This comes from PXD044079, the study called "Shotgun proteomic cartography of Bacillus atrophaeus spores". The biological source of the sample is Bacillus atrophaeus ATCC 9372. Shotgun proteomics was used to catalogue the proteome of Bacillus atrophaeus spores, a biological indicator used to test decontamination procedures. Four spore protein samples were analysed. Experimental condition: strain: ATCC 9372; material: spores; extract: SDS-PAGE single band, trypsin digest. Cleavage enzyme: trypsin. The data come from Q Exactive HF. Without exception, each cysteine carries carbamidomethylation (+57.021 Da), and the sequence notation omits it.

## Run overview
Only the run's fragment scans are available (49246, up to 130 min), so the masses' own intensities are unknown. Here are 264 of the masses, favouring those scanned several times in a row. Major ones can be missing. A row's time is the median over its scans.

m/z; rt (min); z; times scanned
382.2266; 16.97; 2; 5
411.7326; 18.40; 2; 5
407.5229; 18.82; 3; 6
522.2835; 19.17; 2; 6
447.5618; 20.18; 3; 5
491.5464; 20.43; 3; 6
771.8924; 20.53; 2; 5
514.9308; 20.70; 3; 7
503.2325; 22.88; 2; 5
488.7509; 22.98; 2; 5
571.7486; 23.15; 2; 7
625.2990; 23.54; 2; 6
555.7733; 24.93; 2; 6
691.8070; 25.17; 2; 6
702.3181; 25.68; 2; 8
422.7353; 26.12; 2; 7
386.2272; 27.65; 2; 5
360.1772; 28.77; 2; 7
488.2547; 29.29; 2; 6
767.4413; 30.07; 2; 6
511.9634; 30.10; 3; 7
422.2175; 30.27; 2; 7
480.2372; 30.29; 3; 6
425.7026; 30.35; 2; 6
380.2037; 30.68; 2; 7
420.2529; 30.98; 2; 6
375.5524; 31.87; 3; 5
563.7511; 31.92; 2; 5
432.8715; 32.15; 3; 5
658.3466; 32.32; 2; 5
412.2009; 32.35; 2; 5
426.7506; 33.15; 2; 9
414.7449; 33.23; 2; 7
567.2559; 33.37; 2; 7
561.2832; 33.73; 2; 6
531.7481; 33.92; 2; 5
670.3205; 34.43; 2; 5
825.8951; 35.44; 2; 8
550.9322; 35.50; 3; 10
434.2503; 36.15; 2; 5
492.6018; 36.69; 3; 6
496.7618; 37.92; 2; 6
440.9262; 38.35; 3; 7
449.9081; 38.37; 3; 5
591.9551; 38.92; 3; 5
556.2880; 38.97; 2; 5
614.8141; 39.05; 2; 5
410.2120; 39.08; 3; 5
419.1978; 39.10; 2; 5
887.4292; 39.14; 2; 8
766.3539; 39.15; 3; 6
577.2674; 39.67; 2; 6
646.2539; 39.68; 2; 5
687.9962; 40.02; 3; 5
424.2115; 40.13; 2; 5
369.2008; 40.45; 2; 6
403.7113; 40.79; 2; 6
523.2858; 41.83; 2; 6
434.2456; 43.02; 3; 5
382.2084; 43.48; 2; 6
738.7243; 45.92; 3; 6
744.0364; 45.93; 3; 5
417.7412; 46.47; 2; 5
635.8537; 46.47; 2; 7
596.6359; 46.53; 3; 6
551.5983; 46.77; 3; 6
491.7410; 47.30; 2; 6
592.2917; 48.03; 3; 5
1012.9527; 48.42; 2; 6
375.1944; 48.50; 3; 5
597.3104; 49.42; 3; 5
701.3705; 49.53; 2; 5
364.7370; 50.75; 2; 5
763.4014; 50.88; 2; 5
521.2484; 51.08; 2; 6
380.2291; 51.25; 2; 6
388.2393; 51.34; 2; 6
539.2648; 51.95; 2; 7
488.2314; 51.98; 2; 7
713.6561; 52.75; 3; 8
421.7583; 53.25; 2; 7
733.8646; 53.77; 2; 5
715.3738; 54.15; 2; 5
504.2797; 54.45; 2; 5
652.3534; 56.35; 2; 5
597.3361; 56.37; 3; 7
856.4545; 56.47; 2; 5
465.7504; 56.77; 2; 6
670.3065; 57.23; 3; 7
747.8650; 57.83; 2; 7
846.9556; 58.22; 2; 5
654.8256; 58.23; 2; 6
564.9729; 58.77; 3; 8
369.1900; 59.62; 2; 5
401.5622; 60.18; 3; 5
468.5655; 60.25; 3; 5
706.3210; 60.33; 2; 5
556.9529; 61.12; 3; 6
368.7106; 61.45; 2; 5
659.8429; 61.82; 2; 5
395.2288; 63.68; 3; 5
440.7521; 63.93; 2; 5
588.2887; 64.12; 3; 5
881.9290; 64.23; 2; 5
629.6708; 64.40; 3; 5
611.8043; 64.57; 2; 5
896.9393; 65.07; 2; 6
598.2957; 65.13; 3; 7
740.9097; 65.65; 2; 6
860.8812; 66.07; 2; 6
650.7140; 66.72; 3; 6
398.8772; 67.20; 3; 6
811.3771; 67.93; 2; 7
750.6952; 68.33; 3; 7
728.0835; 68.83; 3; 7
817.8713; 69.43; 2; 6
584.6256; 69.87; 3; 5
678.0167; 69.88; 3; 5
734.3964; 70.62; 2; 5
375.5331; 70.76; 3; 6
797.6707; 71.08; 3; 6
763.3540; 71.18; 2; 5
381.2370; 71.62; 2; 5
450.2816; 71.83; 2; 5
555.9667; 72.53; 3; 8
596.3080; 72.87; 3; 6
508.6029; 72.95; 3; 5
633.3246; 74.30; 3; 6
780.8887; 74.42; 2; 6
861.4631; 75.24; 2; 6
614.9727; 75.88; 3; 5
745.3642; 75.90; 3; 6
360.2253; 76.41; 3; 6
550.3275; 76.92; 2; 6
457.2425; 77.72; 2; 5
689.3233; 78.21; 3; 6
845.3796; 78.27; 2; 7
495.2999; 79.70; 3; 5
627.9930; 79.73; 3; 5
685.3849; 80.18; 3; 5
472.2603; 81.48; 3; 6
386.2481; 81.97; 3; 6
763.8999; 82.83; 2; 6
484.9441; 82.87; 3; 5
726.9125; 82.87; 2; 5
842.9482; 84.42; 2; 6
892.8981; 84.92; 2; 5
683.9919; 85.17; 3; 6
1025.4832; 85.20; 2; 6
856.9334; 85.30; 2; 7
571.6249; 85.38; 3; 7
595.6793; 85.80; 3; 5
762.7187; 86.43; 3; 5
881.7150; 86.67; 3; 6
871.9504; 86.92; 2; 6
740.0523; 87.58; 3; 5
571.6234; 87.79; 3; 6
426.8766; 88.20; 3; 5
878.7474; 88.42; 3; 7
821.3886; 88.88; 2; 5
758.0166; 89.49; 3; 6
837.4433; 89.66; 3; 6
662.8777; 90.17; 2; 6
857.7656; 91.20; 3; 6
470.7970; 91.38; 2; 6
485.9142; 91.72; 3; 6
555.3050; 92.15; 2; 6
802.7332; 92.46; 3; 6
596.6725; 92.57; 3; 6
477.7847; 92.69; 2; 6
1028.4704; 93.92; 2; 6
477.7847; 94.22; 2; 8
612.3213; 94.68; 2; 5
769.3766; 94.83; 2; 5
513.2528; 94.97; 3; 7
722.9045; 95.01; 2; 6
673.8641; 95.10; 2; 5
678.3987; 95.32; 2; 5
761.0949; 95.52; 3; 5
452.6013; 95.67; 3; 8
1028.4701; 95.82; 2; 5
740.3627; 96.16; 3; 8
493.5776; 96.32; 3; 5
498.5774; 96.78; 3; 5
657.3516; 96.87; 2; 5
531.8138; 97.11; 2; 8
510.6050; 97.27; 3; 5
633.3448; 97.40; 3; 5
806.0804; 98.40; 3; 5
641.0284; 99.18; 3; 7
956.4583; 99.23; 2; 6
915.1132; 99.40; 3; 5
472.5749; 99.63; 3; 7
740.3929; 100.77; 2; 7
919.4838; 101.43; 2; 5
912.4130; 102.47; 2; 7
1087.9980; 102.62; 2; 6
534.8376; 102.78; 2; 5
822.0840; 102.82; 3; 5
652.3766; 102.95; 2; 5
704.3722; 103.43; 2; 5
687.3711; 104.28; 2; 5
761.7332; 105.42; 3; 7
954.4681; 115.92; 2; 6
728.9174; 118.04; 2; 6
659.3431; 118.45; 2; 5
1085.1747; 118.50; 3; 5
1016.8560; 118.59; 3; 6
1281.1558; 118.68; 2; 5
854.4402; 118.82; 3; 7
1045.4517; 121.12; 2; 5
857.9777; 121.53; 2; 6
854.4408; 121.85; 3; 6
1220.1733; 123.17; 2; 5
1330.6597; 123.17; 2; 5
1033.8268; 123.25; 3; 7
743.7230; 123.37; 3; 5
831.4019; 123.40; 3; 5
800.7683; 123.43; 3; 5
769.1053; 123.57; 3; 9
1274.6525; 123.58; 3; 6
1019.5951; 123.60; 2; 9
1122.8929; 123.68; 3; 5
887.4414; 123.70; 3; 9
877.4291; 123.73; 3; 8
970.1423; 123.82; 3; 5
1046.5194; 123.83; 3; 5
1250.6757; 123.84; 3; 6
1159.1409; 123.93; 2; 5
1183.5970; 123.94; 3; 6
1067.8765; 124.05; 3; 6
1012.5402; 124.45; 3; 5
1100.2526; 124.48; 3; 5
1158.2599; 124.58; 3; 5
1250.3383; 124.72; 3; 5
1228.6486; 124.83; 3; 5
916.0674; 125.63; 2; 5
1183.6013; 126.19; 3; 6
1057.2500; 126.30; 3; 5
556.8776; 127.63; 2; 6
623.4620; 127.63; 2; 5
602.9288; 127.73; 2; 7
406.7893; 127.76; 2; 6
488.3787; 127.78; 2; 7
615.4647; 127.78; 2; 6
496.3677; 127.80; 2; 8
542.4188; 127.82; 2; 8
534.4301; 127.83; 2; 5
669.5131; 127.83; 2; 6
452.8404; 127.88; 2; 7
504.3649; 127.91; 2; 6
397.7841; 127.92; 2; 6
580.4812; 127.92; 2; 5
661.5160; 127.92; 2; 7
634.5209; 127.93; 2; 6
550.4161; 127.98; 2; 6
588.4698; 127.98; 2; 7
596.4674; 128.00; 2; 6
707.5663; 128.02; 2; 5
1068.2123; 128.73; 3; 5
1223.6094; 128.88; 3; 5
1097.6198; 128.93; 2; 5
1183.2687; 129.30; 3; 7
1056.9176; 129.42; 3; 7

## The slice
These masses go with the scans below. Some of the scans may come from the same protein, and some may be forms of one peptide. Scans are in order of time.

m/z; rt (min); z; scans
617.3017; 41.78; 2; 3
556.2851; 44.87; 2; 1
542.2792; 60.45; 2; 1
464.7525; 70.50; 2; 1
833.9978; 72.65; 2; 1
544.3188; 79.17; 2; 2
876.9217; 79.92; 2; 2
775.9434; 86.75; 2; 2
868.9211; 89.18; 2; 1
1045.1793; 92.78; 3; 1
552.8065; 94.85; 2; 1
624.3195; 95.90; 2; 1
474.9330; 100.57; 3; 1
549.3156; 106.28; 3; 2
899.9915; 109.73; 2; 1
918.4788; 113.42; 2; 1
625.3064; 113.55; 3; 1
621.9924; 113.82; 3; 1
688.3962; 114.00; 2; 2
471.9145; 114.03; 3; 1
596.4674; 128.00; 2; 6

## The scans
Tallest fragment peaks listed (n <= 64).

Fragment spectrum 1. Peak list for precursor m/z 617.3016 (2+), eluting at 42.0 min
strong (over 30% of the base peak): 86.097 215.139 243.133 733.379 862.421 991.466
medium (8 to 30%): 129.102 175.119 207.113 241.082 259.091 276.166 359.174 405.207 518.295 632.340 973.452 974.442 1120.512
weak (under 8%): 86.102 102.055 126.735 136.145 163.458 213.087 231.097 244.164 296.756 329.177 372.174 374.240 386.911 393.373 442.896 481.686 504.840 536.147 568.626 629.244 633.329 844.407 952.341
Identified fragments: 175.12 y1+ +R, 276.17 y2+ +T, 405.21 y3+ +E, 518.30 y4+ +L, 632.34 y5+ +N, 733.38 y6+ +T, 862.42 y7+ +E, 991.47 y8+ +E, 1120.51 y9+ +E, 243.13 b2+ +IE, 372.17 b3+ +E, 844.41 y7-H2O+, 973.45 y8-H2O+, 974.44 y8-NH3+, 215.14 a2+, 213.09 internal-ET-H2O, 231.10 internal-ET, 241.08 internal-EE-H2O, 259.09 internal-EE, 86.10 imm L/I, 102.06 imm E
Putative IDs:
  IEEETNLETR (99%)

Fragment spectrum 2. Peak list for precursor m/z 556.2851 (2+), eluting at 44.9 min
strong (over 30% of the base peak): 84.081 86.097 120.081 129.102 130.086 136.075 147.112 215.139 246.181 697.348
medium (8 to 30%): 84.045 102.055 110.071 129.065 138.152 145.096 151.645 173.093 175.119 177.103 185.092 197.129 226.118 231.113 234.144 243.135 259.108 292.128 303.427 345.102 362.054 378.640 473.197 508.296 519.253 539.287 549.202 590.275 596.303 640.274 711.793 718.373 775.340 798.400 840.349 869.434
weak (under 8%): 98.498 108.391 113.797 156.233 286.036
Identified fragments: 147.11 y1+ +K, 234.14 y2+ +S, 539.29 y5+ +TGF, 596.30 y6+ +G, 697.35 y7+ +T, 798.40 y8+ +T, 869.43 y9+ +A, 243.14 b2+ +EI, 129.10 y1-H2O+, 130.09 y1-NH3+, 102.06 a1+, 215.14 a2+, 292.13 internal-GFS, 84.05 imm E-H2O, 84.08 imm K-NH3, 86.10 imm L/I, 120.08 imm F
Putative IDs:
  EIATTGTGFSK (99%)

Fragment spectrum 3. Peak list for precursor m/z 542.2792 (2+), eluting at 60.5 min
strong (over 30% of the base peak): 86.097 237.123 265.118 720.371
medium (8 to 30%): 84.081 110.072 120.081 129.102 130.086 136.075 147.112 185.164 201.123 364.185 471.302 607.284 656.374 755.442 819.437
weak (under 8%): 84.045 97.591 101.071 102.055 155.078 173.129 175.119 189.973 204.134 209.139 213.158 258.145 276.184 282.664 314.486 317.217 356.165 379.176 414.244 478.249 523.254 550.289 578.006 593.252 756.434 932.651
Identified fragments: 175.12 y1+ +R, 379.18 y3+ +M[Oxidation]G, 478.25 y4+ +V, 607.28 y5+ +E, 720.37 y6+ +I, 819.44 y7+ +V, 265.12 b2+ +TY, 364.19 b3+ +V, 414.24 y4-CH4SO+, 656.37 y6-CH4SO+, 755.44 y7-CH4SO+, 237.12 a2+, 185.16 internal-VI-CO, 213.16 internal-VI, 84.05 imm E-H2O, 86.10 imm L/I, 102.06 imm E, 136.08 imm Y
Putative IDs:
  TYVIEVM[Oxidation]GR (99%)

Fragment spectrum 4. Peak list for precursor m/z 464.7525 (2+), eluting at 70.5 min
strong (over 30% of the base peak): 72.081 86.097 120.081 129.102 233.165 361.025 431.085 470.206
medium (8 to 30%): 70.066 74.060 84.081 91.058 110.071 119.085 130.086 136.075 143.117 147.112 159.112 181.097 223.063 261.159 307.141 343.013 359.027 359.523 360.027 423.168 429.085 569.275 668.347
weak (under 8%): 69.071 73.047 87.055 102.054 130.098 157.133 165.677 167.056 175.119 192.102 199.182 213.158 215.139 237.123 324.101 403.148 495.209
Identified fragments: 147.11 y1+ +K, 307.14 y2+ +C, 470.21 y3+ +Y, 569.28 y4+ +V, 668.35 y5+ +V, 261.16 b2+ +FL, 129.10 y1-H2O+, 130.09 y1-NH3+, 233.17 a2+, 213.16 internal-LV, 324.10 internal-YC, 423.17 internal-VYC, 72.08 imm V, 84.08 imm K-NH3, 86.10 imm L/I, 120.08 imm F, 136.08 imm Y
Putative IDs:
  FLVVYCK (99%)

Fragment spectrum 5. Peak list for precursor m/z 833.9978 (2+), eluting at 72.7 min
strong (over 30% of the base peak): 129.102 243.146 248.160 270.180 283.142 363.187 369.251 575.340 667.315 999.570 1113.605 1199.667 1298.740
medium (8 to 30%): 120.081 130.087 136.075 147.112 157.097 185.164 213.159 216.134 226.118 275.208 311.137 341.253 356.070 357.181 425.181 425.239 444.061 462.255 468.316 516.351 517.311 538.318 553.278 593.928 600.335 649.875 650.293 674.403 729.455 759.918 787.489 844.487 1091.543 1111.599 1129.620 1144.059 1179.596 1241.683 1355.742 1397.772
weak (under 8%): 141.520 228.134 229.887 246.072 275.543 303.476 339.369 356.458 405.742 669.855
Identified fragments: 147.11 y1+ +K, 275.21 y2+ +K, 516.35 y4+ +QI, 729.46 y6+ +NV, 844.49 y7+ +D, 1199.67 y11+, 600.34 y11++, 1298.74 y12+ +V, 649.88 y12++, 157.10 b2+ +GV, 270.18 b3+ +L, 369.25 b4+ +V, 468.32 b5+ +V, 130.09 y1-NH3+, 1111.60 y10-NH3+, 129.10 a2+, 341.25 a4+
Putative IDs:
  GVLVVAQGVDNVQIKK (99%)
Likely co-fragmented peptide: FYNKNPDLVLVDTK (2+), giving 248.16 y2+, 311.14 b2+, 363.19 y3+, 425.18 b3+, 462.26 y4+, 553.28 b4+, 575.34 y5+, 667.32 b5+, 674.40 y6+, 787.49 y7+, 999.57 y9+, 1091.54 b9+, 1113.61 y10+, 1355.74 y12+

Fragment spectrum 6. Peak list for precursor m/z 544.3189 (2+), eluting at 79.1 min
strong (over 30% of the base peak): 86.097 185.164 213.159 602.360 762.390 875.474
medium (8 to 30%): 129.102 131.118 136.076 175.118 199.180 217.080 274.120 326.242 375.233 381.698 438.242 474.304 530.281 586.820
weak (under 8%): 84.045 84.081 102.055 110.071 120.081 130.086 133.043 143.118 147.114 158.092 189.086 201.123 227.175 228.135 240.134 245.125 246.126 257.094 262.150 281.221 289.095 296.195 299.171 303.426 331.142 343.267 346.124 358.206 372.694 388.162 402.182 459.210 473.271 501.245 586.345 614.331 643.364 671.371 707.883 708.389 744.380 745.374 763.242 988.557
Identified fragments: none
Putative IDs: not identified

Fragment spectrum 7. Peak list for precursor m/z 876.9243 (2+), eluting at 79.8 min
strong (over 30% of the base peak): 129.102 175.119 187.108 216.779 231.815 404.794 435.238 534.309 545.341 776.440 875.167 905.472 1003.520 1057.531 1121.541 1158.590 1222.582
Identified fragments: 175.12 y1+ +R, 435.24 y3+ +M[Oxidation]I, 534.31 y4+ +V, 776.44 y6+ +EI, 905.47 y7+ +E, 1121.54 y9+ +SE, 1222.58 y10+ +T, 187.11 b2+ +SV
Putative IDs:
  SVTDQTSEEEIVM[Oxidation]IR (99%)

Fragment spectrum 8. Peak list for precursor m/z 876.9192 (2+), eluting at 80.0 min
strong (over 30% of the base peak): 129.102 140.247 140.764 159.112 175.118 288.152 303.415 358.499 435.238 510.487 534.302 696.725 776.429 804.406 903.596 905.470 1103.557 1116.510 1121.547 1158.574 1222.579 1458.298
Same precursor as scan 7 and at about the same time. The peaks in common include that scan's y1+, y3+, y4+, y6+, y7+, y9+ and y10+.
Identified fragments: 175.12 y1+ +R, 435.24 y3+ +M[Oxidation]I, 534.30 y4+ +V, 776.43 y6+ +EI, 905.47 y7+ +E, 1121.55 y9+ +SE, 1222.58 y10+ +T, 288.15 b3+ +SVT, 159.11 a2+
Putative IDs:
  SVTDQTSEEEIVM[Oxidation]IR (99%)

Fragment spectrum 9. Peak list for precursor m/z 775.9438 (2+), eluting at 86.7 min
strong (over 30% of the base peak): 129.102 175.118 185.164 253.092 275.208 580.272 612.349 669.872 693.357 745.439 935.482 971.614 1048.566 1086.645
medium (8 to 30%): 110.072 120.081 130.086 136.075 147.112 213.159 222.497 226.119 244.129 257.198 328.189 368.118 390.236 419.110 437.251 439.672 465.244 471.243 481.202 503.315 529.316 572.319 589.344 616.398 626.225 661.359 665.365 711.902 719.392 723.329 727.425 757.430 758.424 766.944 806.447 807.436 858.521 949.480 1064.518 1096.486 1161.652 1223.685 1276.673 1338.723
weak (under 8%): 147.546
Identified fragments: 147.11 y1+ +K, 275.21 y2+ +K, 390.24 y3+ +D, 503.32 y4+ +L, 616.40 y5+ +I, 745.44 y6+ +E, 858.52 y7+ +I, 971.61 y8+ +I, 1086.65 y9+ +D, 1223.69 y10+ +H, 612.35 y10++, 1338.72 y11+ +D, 669.87 y11++, 719.39 y12++ +V, 213.16 b2+ +LV, 328.19 b3+ +D, 465.24 b4+ +H, 580.27 b5+ +D, 693.36 b6+ +I, 806.45 b7+ +I, 935.48 b8+ +E, 1048.57 b9+ +I, 1161.65 b10+ +L, 1276.67 b11+ +D, 129.10 y1-H2O+, 130.09 y1-NH3+, 257.20 y2-H2O+, 727.43 y6-H2O+, 661.36 y11-NH3++, 572.32 b10-H2O++, 185.16 a2+, 437.25 a4+, 665.37 a6+, 766.94 precursor-H2O++, 244.13 internal-DK, 253.09 internal-DH, 368.12 internal-DHD, 471.24 internal-DIIE, 481.20 internal-DHDI, 110.07 imm H
Putative IDs:
  LVDHDIIEILDKK (99%)

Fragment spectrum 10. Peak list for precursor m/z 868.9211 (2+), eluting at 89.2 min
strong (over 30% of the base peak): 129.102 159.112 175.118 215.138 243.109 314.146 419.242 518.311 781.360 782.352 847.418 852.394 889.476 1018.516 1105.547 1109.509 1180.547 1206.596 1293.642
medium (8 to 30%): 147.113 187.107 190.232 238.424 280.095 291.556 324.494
Relative to scan 8, this peptide measures about 16.00 Da lighter. The peaks in common include scan 8's y1+. Moved by the same mass: that scan's y3+ to 419.24, y4+ to 518.31, y7+ to 889.48, y9+ to 1105.55, y10+ to 1206.60.
Identified fragments: 175.12 y1+ +R, 419.24 y3+ +MI, 518.31 y4+ +V, 889.48 y7+ +EEI, 1018.52 y8+ +E, 1105.55 y9+ +S, 1206.60 y10+ +T, 187.11 b2+ +SV, 159.11 a2+
Putative IDs:
  SVTDQTSEEEIVMIR (99%)

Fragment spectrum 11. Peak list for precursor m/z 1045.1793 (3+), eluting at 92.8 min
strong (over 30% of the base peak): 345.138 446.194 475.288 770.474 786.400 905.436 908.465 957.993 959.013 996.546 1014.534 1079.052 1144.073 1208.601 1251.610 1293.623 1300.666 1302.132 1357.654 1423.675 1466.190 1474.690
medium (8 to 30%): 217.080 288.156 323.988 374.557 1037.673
Identified fragments: 475.29 y4+, 770.47 y7+ +PVV, 1300.67 y12+, 786.40 y14++ +RN[Deamidated], 908.47 y16++ +MI, 957.99 y17++ +V, 1014.53 y18++ +I, 1079.05 y19++ +E, 1251.61 y22++ +SEE, 1302.13 y23++ +T, 1423.68 y25++ +DQ, 288.16 b3+ +SVT, 1293.62 y23-NH3++, 1357.65 y24-NH3++, 217.08 internal-TD, 345.14 internal-TDQ
Putative IDs:
  SVTDQTSEEEIVMIRN[Deamidated]GDQETPVVVQTK (80%)

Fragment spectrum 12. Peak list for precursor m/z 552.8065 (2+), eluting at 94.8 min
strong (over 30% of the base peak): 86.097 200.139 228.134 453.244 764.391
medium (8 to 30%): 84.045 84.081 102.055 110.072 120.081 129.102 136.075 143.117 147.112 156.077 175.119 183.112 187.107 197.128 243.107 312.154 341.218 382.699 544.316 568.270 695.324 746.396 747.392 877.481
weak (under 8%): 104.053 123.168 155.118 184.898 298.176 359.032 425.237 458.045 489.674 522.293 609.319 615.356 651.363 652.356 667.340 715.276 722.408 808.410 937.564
Identified fragments: 156.08 y1+ +H, 243.11 y2+ +S, 453.24 y4+ +PI, 568.27 y5+ +D, 667.34 y6+ +V, 764.39 y7+ +P, 382.70 y7++, 877.48 y8+ +L, 228.13 b2+ +NI, 341.22 b3+ +L, 652.36 b6+ +PVD, 200.14 a2+, 197.13 internal-PV, 298.18 internal-PIS, 312.15 internal-PVD, 425.24 internal-LPVD, 522.29 internal-PVDPI, 609.32 internal-PVDPIS, 86.10 imm L/I, 110.07 imm H
Putative IDs:
  NILPVDPISH (99%)
Likely co-fragmented peptide: LHGGAMGALVMAAQAVR (3+), giving 175.12 y1+, 544.32 y5+, 615.36 y6+, 695.32 b8+, 746.40 y7+, 808.41 b9+

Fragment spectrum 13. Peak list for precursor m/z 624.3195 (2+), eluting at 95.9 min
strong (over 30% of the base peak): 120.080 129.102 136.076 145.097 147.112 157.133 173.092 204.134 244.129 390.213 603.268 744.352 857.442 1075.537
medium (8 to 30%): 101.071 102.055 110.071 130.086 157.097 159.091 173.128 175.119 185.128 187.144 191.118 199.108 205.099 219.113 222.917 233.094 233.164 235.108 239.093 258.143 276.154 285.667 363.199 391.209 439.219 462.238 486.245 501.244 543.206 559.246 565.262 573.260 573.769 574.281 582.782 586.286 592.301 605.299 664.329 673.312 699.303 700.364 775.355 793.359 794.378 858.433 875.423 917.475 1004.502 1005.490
Identified fragments: 147.11 y1+ +K, 276.15 y2+ +E, 439.22 y3+ +Y, 586.29 y4+ +F, 673.31 y5+ +S, 744.35 y6+ +A, 857.44 y7+ +I, 1004.50 y8+ +F, 1075.54 y9+ +A, 173.09 b2+ +TA, 244.13 b3+ +A, 129.10 y1-H2O+, 130.09 y1-NH3+, 258.14 y2-H2O+, 145.10 a2+, 157.13 internal-IA-CO, 185.13 internal-IA, 191.12 internal-AF-CO, 219.11 internal-AF, 235.11 internal-SF, 102.06 imm E, 120.08 imm F, 136.08 imm Y
Putative IDs:
  TAAFIASFYEK (99%)

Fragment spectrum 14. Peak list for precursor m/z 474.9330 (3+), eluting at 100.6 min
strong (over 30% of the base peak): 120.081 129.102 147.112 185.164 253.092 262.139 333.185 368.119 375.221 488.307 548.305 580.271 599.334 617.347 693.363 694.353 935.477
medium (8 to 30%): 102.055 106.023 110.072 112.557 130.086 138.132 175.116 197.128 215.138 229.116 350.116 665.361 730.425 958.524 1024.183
Against scan 9, the neutral mass is about 128.10 Da lighter. The peaks in common include that scan's b5+, b6+, b8+ and y1+. Moved by the same mass: that scan's y3+ to 262.14 (y2+ here), y4+ to 375.22 (y3+ here), y5+ to 488.31 (y4+ here), y6+ to 617.35 (y5+ here), y7+ to 730.43 (y6+ here).
Identified fragments: 147.11 y1+ +K, 262.14 y2+ +D, 375.22 y3+ +L, 488.31 y4+ +I, 617.35 y5+ +E, 730.43 y6+ +I, 548.31 y9++ +HDI, 580.27 b5+, 693.36 b6+ +I, 935.48 b8+ +IE, 129.10 y1-H2O+, 130.09 y1-NH3+, 599.33 y5-H2O+, 185.16 a2+, 665.36 a6+, 229.12 internal-DI, 253.09 internal-DH, 368.12 internal-DHD, 102.06 imm E, 110.07 imm H
Putative IDs:
  LVDHDIIEILDK (99%)

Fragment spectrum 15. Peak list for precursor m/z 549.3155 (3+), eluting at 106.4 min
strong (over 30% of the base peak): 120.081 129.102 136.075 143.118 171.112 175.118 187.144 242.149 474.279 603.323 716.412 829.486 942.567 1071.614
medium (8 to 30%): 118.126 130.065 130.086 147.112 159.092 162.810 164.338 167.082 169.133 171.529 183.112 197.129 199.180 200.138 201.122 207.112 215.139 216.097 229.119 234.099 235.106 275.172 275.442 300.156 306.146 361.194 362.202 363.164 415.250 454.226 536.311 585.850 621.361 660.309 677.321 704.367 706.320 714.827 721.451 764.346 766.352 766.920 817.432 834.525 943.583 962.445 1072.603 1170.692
Identified fragments: 175.12 y1+ +R, 474.28 y5+, 603.32 y6+ +E, 716.41 y7+ +L, 829.49 y8+ +L, 415.25 y8++, 942.57 y9+ +L, 1071.61 y10+ +E, 536.31 y10++, 1170.69 y11+ +V, 585.85 y11++, 621.36 y12++ +A, 766.92 y15++ +GAY, 171.11 b2+ +LG, 242.15 b3+ +A, 704.37 b7+, 817.43 b8+ +L, 143.12 a2+, 201.12 internal-VE-CO, 207.11 internal-AY-CO, 229.12 internal-VE, 235.11 internal-AY, 300.16 internal-AVE, 306.15 internal-AYA, 363.16 internal-GAYA, 136.08 imm Y
Putative IDs:
  LGAYAVELLLEGKGGR (99%)

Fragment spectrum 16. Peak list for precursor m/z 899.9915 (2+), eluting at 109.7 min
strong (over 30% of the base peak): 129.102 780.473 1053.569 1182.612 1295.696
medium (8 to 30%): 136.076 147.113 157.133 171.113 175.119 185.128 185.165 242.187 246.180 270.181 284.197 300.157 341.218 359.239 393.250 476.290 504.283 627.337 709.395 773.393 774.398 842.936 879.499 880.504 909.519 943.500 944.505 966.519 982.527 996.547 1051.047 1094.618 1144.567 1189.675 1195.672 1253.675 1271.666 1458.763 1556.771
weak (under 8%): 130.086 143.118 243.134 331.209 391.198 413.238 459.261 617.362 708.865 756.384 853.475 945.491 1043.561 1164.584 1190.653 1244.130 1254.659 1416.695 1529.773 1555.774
Identified fragments: 175.12 y1+ +R, 359.24 y3+ +AL, 780.47 y8+, 909.52 y9+ +E, 996.55 y10+ +S, 1053.57 y11+ +G, 1182.61 y12+ +E, 1295.70 y13+ +I, 1458.76 y14+ +Y, 270.18 b3+ +GVL, 341.22 b4+ +A, 504.28 b5+ +Y, 617.36 b6+ +I, 129.10 a2+, 242.19 a3+, 476.29 a5+, 143.12 internal-AV-CO, 157.13 internal-LA-CO, 171.11 internal-AV, 185.13 internal-LA, 243.13 internal-IE, 284.20 internal-VLA, 300.16 internal-IEG, 136.08 imm Y
Putative IDs:
  GVLAYIEGSEPGPAVALR (99%)

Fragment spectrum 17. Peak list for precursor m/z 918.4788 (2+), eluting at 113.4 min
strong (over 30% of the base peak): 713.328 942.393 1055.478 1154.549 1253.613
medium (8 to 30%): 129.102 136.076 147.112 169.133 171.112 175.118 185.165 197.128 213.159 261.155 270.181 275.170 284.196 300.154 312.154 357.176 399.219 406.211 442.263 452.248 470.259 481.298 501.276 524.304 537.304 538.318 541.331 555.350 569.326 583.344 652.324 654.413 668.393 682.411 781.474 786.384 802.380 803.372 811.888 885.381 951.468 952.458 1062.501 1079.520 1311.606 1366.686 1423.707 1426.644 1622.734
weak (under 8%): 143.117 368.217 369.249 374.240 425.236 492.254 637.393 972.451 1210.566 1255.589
Identified fragments: 147.11 y1+ +K, 275.17 y3+ +GA, 406.21 y4+ +M, 713.33 y7+ +GSY, 885.38 y9+ +GD, 942.39 y10+ +G, 1055.48 y11+ +I, 1154.55 y12+ +V, 1253.61 y13+ +V, 1366.69 y14+ +L, 1423.71 y15+ +G, 171.11 b2+ +LG, 284.20 b3+ +I, 470.26 b5+ +EG, 583.34 b6+ +L, 682.41 b7+ +V, 781.47 b8+ +V, 129.10 y1-H2O+, 452.25 b5-H2O+, 143.12 a2+, 442.26 a5+, 555.35 a6+, 654.41 a7+, 185.17 internal-LV-CO, 213.16 internal-LV, 270.18 internal-GLV, 300.15 internal-GIE, 357.18 internal-GIEG, 369.25 internal-GLVV, 136.08 imm Y
Putative IDs:
  LGIEGLVVIGGDGSYMGAK (99%)

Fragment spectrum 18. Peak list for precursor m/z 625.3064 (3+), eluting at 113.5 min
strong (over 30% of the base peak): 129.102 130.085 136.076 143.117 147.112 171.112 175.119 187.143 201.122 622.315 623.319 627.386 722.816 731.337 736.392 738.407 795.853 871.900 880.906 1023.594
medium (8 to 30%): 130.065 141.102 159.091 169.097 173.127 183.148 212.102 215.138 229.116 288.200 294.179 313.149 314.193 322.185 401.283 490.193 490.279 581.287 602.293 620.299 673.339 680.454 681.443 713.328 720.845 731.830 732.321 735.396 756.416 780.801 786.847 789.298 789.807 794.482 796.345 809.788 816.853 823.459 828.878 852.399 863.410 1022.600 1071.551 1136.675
Identified fragments: 147.11 y1+ +K, 713.33 y7+, 731.34 y15++, 795.85 y16++ +E, 852.40 y17++ +I, 880.91 y18++ +G, 171.11 b2+ +LG, 129.10 y1-H2O+, 130.09 y1-NH3+, 201.12 y2-NH3+, 786.85 y16-H2O++, 871.90 y18-H2O++, 143.12 a2+, 136.08 imm Y
Putative IDs:
  LGIEGLVVIGGDGSYMGAK + a calcium ion in place of two protons (+37.947 Da) (site open) (40%)

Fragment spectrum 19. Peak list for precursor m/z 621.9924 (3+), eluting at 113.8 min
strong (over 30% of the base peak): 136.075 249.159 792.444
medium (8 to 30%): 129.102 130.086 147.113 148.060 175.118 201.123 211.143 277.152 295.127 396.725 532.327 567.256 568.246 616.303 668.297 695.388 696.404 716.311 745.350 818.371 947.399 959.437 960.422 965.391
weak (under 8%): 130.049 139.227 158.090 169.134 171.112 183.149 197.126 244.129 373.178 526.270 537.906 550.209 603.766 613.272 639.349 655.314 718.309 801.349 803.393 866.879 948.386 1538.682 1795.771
Identified fragments: 175.12 y1+ +R, 532.33 y4+ +MLL, 695.39 y5+ +Y, 792.44 y6+ +P, 396.73 y6++, 244.13 b2+ +KD, 616.30 b5+ +PFQ, 745.35 b6+ +E, 373.18 b6++, 959.44 b8+ +VD, 158.09 y1-NH3+, 183.15 internal-LP-CO, 211.14 internal-LP, 136.08 imm Y
Putative IDs:
  KDPFQEVDLPYMLLR (99%)

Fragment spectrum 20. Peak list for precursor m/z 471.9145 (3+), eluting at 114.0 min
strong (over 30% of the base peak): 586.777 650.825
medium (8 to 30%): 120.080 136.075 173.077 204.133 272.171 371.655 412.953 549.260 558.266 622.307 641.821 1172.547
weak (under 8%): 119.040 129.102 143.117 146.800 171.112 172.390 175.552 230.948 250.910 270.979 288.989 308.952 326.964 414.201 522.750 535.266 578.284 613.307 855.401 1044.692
Identified fragments: none
Putative IDs: no reliable match

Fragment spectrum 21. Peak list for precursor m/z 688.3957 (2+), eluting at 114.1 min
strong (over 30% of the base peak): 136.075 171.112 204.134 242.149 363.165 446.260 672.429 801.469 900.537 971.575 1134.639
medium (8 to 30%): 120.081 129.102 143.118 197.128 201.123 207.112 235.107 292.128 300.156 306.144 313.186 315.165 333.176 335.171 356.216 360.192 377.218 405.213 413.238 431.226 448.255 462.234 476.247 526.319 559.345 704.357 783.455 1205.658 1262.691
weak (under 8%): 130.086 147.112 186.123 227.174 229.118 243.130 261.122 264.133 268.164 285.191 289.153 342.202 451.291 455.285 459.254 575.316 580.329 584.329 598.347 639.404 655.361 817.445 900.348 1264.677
Relative to scan 15, the neutral mass is about 270.15 Da lighter. Recurring here: that scan's b2+, b3+, b7+ and b8+. Shifted by that mass: that scan's y5+ to 204.13 (y2+ here), y6+ to 333.18 (y3+ here), y7+ to 446.26 (y4+ here), y8+ to 559.35 (y5+ here), y9+ to 672.43 (y6+ here).
Identified fragments: 147.11 y1+ +K, 204.13 y2+ +G, 333.18 y3+ +E, 446.26 y4+ +L, 559.35 y5+ +L, 672.43 y6+ +L, 801.47 y7+ +E, 900.54 y8+ +V, 971.58 y9+ +A, 1134.64 y10+ +Y, 1205.66 y11+ +A, 1262.69 y12+ +G, 171.11 b2+ +LG, 242.15 b3+ +A, 405.21 b4+ +Y, 476.25 b5+ +A, 575.32 b6+ +V, 704.36 b7+ +E, 817.45 b8+ +L, 129.10 y1-H2O+, 130.09 y1-NH3+, 186.12 y2-H2O+, 315.17 y3-H2O+, 783.46 y7-H2O+, 143.12 a2+, 377.22 a4+, 448.26 a5+, 201.12 internal-VE-CO, 207.11 internal-AY-CO, 227.17 internal-LL, 229.12 internal-VE, 235.11 internal-AY, 292.13 internal-GAY, 300.16 internal-AVE, 306.14 internal-AYA, 342.20 internal-VEL, 356.22 internal-ELL, 363.17 internal-GAYA, 413.24 internal-AVEL, 455.29 internal-VELL, 136.08 imm Y
Putative IDs:
  LGAYAVELLLEGK (99%)

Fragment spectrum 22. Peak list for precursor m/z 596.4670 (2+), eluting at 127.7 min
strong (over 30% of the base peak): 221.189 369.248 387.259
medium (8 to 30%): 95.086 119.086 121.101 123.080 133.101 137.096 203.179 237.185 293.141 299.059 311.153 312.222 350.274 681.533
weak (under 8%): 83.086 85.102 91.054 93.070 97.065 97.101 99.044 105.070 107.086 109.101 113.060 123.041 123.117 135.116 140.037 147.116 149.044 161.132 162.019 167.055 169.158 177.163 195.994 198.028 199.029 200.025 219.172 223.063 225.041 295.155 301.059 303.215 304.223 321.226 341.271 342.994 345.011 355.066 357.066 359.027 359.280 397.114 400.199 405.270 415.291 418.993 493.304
Identified fragments: none
Putative IDs: unknown

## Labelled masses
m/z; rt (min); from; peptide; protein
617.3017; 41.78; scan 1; IEEETNLETR; pfkA
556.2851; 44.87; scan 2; EIATTGTGFSK; Nucleic-acid-binding protein containing Zn-ribbon domain (DUF2082) (A0ABM5LY38)
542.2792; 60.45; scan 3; TYVIEVM[Oxidation]GR; pfkA
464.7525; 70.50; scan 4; FLVVYCK; Nucleic-acid-binding protein containing Zn-ribbon domain (DUF2082) (A0ABM5LY38)
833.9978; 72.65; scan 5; GVLVVAQGVDNVQIKK; Stage III sporulation protein AG (A0ABN3ZBX1)
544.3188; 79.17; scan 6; not assigned; -
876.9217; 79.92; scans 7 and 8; SVTDQTSEEEIVM[Oxidation]IR; Stage III sporulation protein AG (A0ABN3ZBX1)
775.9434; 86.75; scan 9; LVDHDIIEILDKK; pfkA
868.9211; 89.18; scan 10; SVTDQTSEEEIVMIR; Stage III sporulation protein AG (A0ABN3ZBX1)
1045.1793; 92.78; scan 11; SVTDQTSEEEIVMIRN[Deamidated]GDQETPVVVQTK (uncertain); Stage III sporulation protein AG (A0ABN3ZBX1), if the peptide is right
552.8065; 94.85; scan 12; NILPVDPISH; ATP-dependent helicase (A0ABM5LXS9)
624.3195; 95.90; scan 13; TAAFIASFYEK; Amidohydrolase (A0ABN3Z694)
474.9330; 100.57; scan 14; LVDHDIIEILDK; pfkA
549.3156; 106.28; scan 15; LGAYAVELLLEGKGGR; pfkA
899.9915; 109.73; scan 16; GVLAYIEGSEPGPAVALR; Amidohydrolase (A0ABN3Z694)
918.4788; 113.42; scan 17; LGIEGLVVIGGDGSYMGAK; pfkA
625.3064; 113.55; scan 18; LGIEGLVVIGGDGSYMGAK plus a calcium ion in place of two protons (+37.947 Da), site not determined (only a guess); pfkA, if the peptide is right
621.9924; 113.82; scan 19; KDPFQEVDLPYMLLR; ATP-dependent helicase (A0ABM5LXS9)
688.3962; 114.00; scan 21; LGAYAVELLLEGK; pfkA
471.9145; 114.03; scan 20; not assigned; -
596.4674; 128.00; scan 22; not assigned; -

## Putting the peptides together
- Scans 1, 3, 9, 14, 15, 17 and 21: 7 peptides of ATP-dependent 6-phosphofructokinase (pfkA, A0ABM5LZW5). These scans cover residues 92-110, 163-171, 234-243, 267-282 and 291-303 of its 319 residues. Scan 18 may belong here too.
- Scans 2 and 4: 2 peptides of Nucleic-acid-binding protein containing Zn-ribbon domain (DUF2082) (BATR1942_09540, A0ABM5LY38). These scans cover residues 18-28 and 37-43 of its 68 residues.
- Scans 5, 7, 8 and 10: 2 peptides of Stage III sporulation protein AG (BATR1942_10500, A0ABN3ZBX1). These scans cover residues 155-169 and 188-203 of its 231 residues. Scan 11 may belong here too.
- Scans 12 and 19: 2 peptides of ATP-dependent helicase (BATR1942_08930, A0ABM5LXS9). These scans cover residues 585-599 and 634-643 of its 643 residues.
- Scans 13 and 16: 2 peptides of Amidohydrolase (BATR1942_02665, A0ABN3Z694). These scans cover residues 41-51 and 64-81 of its 396 residues.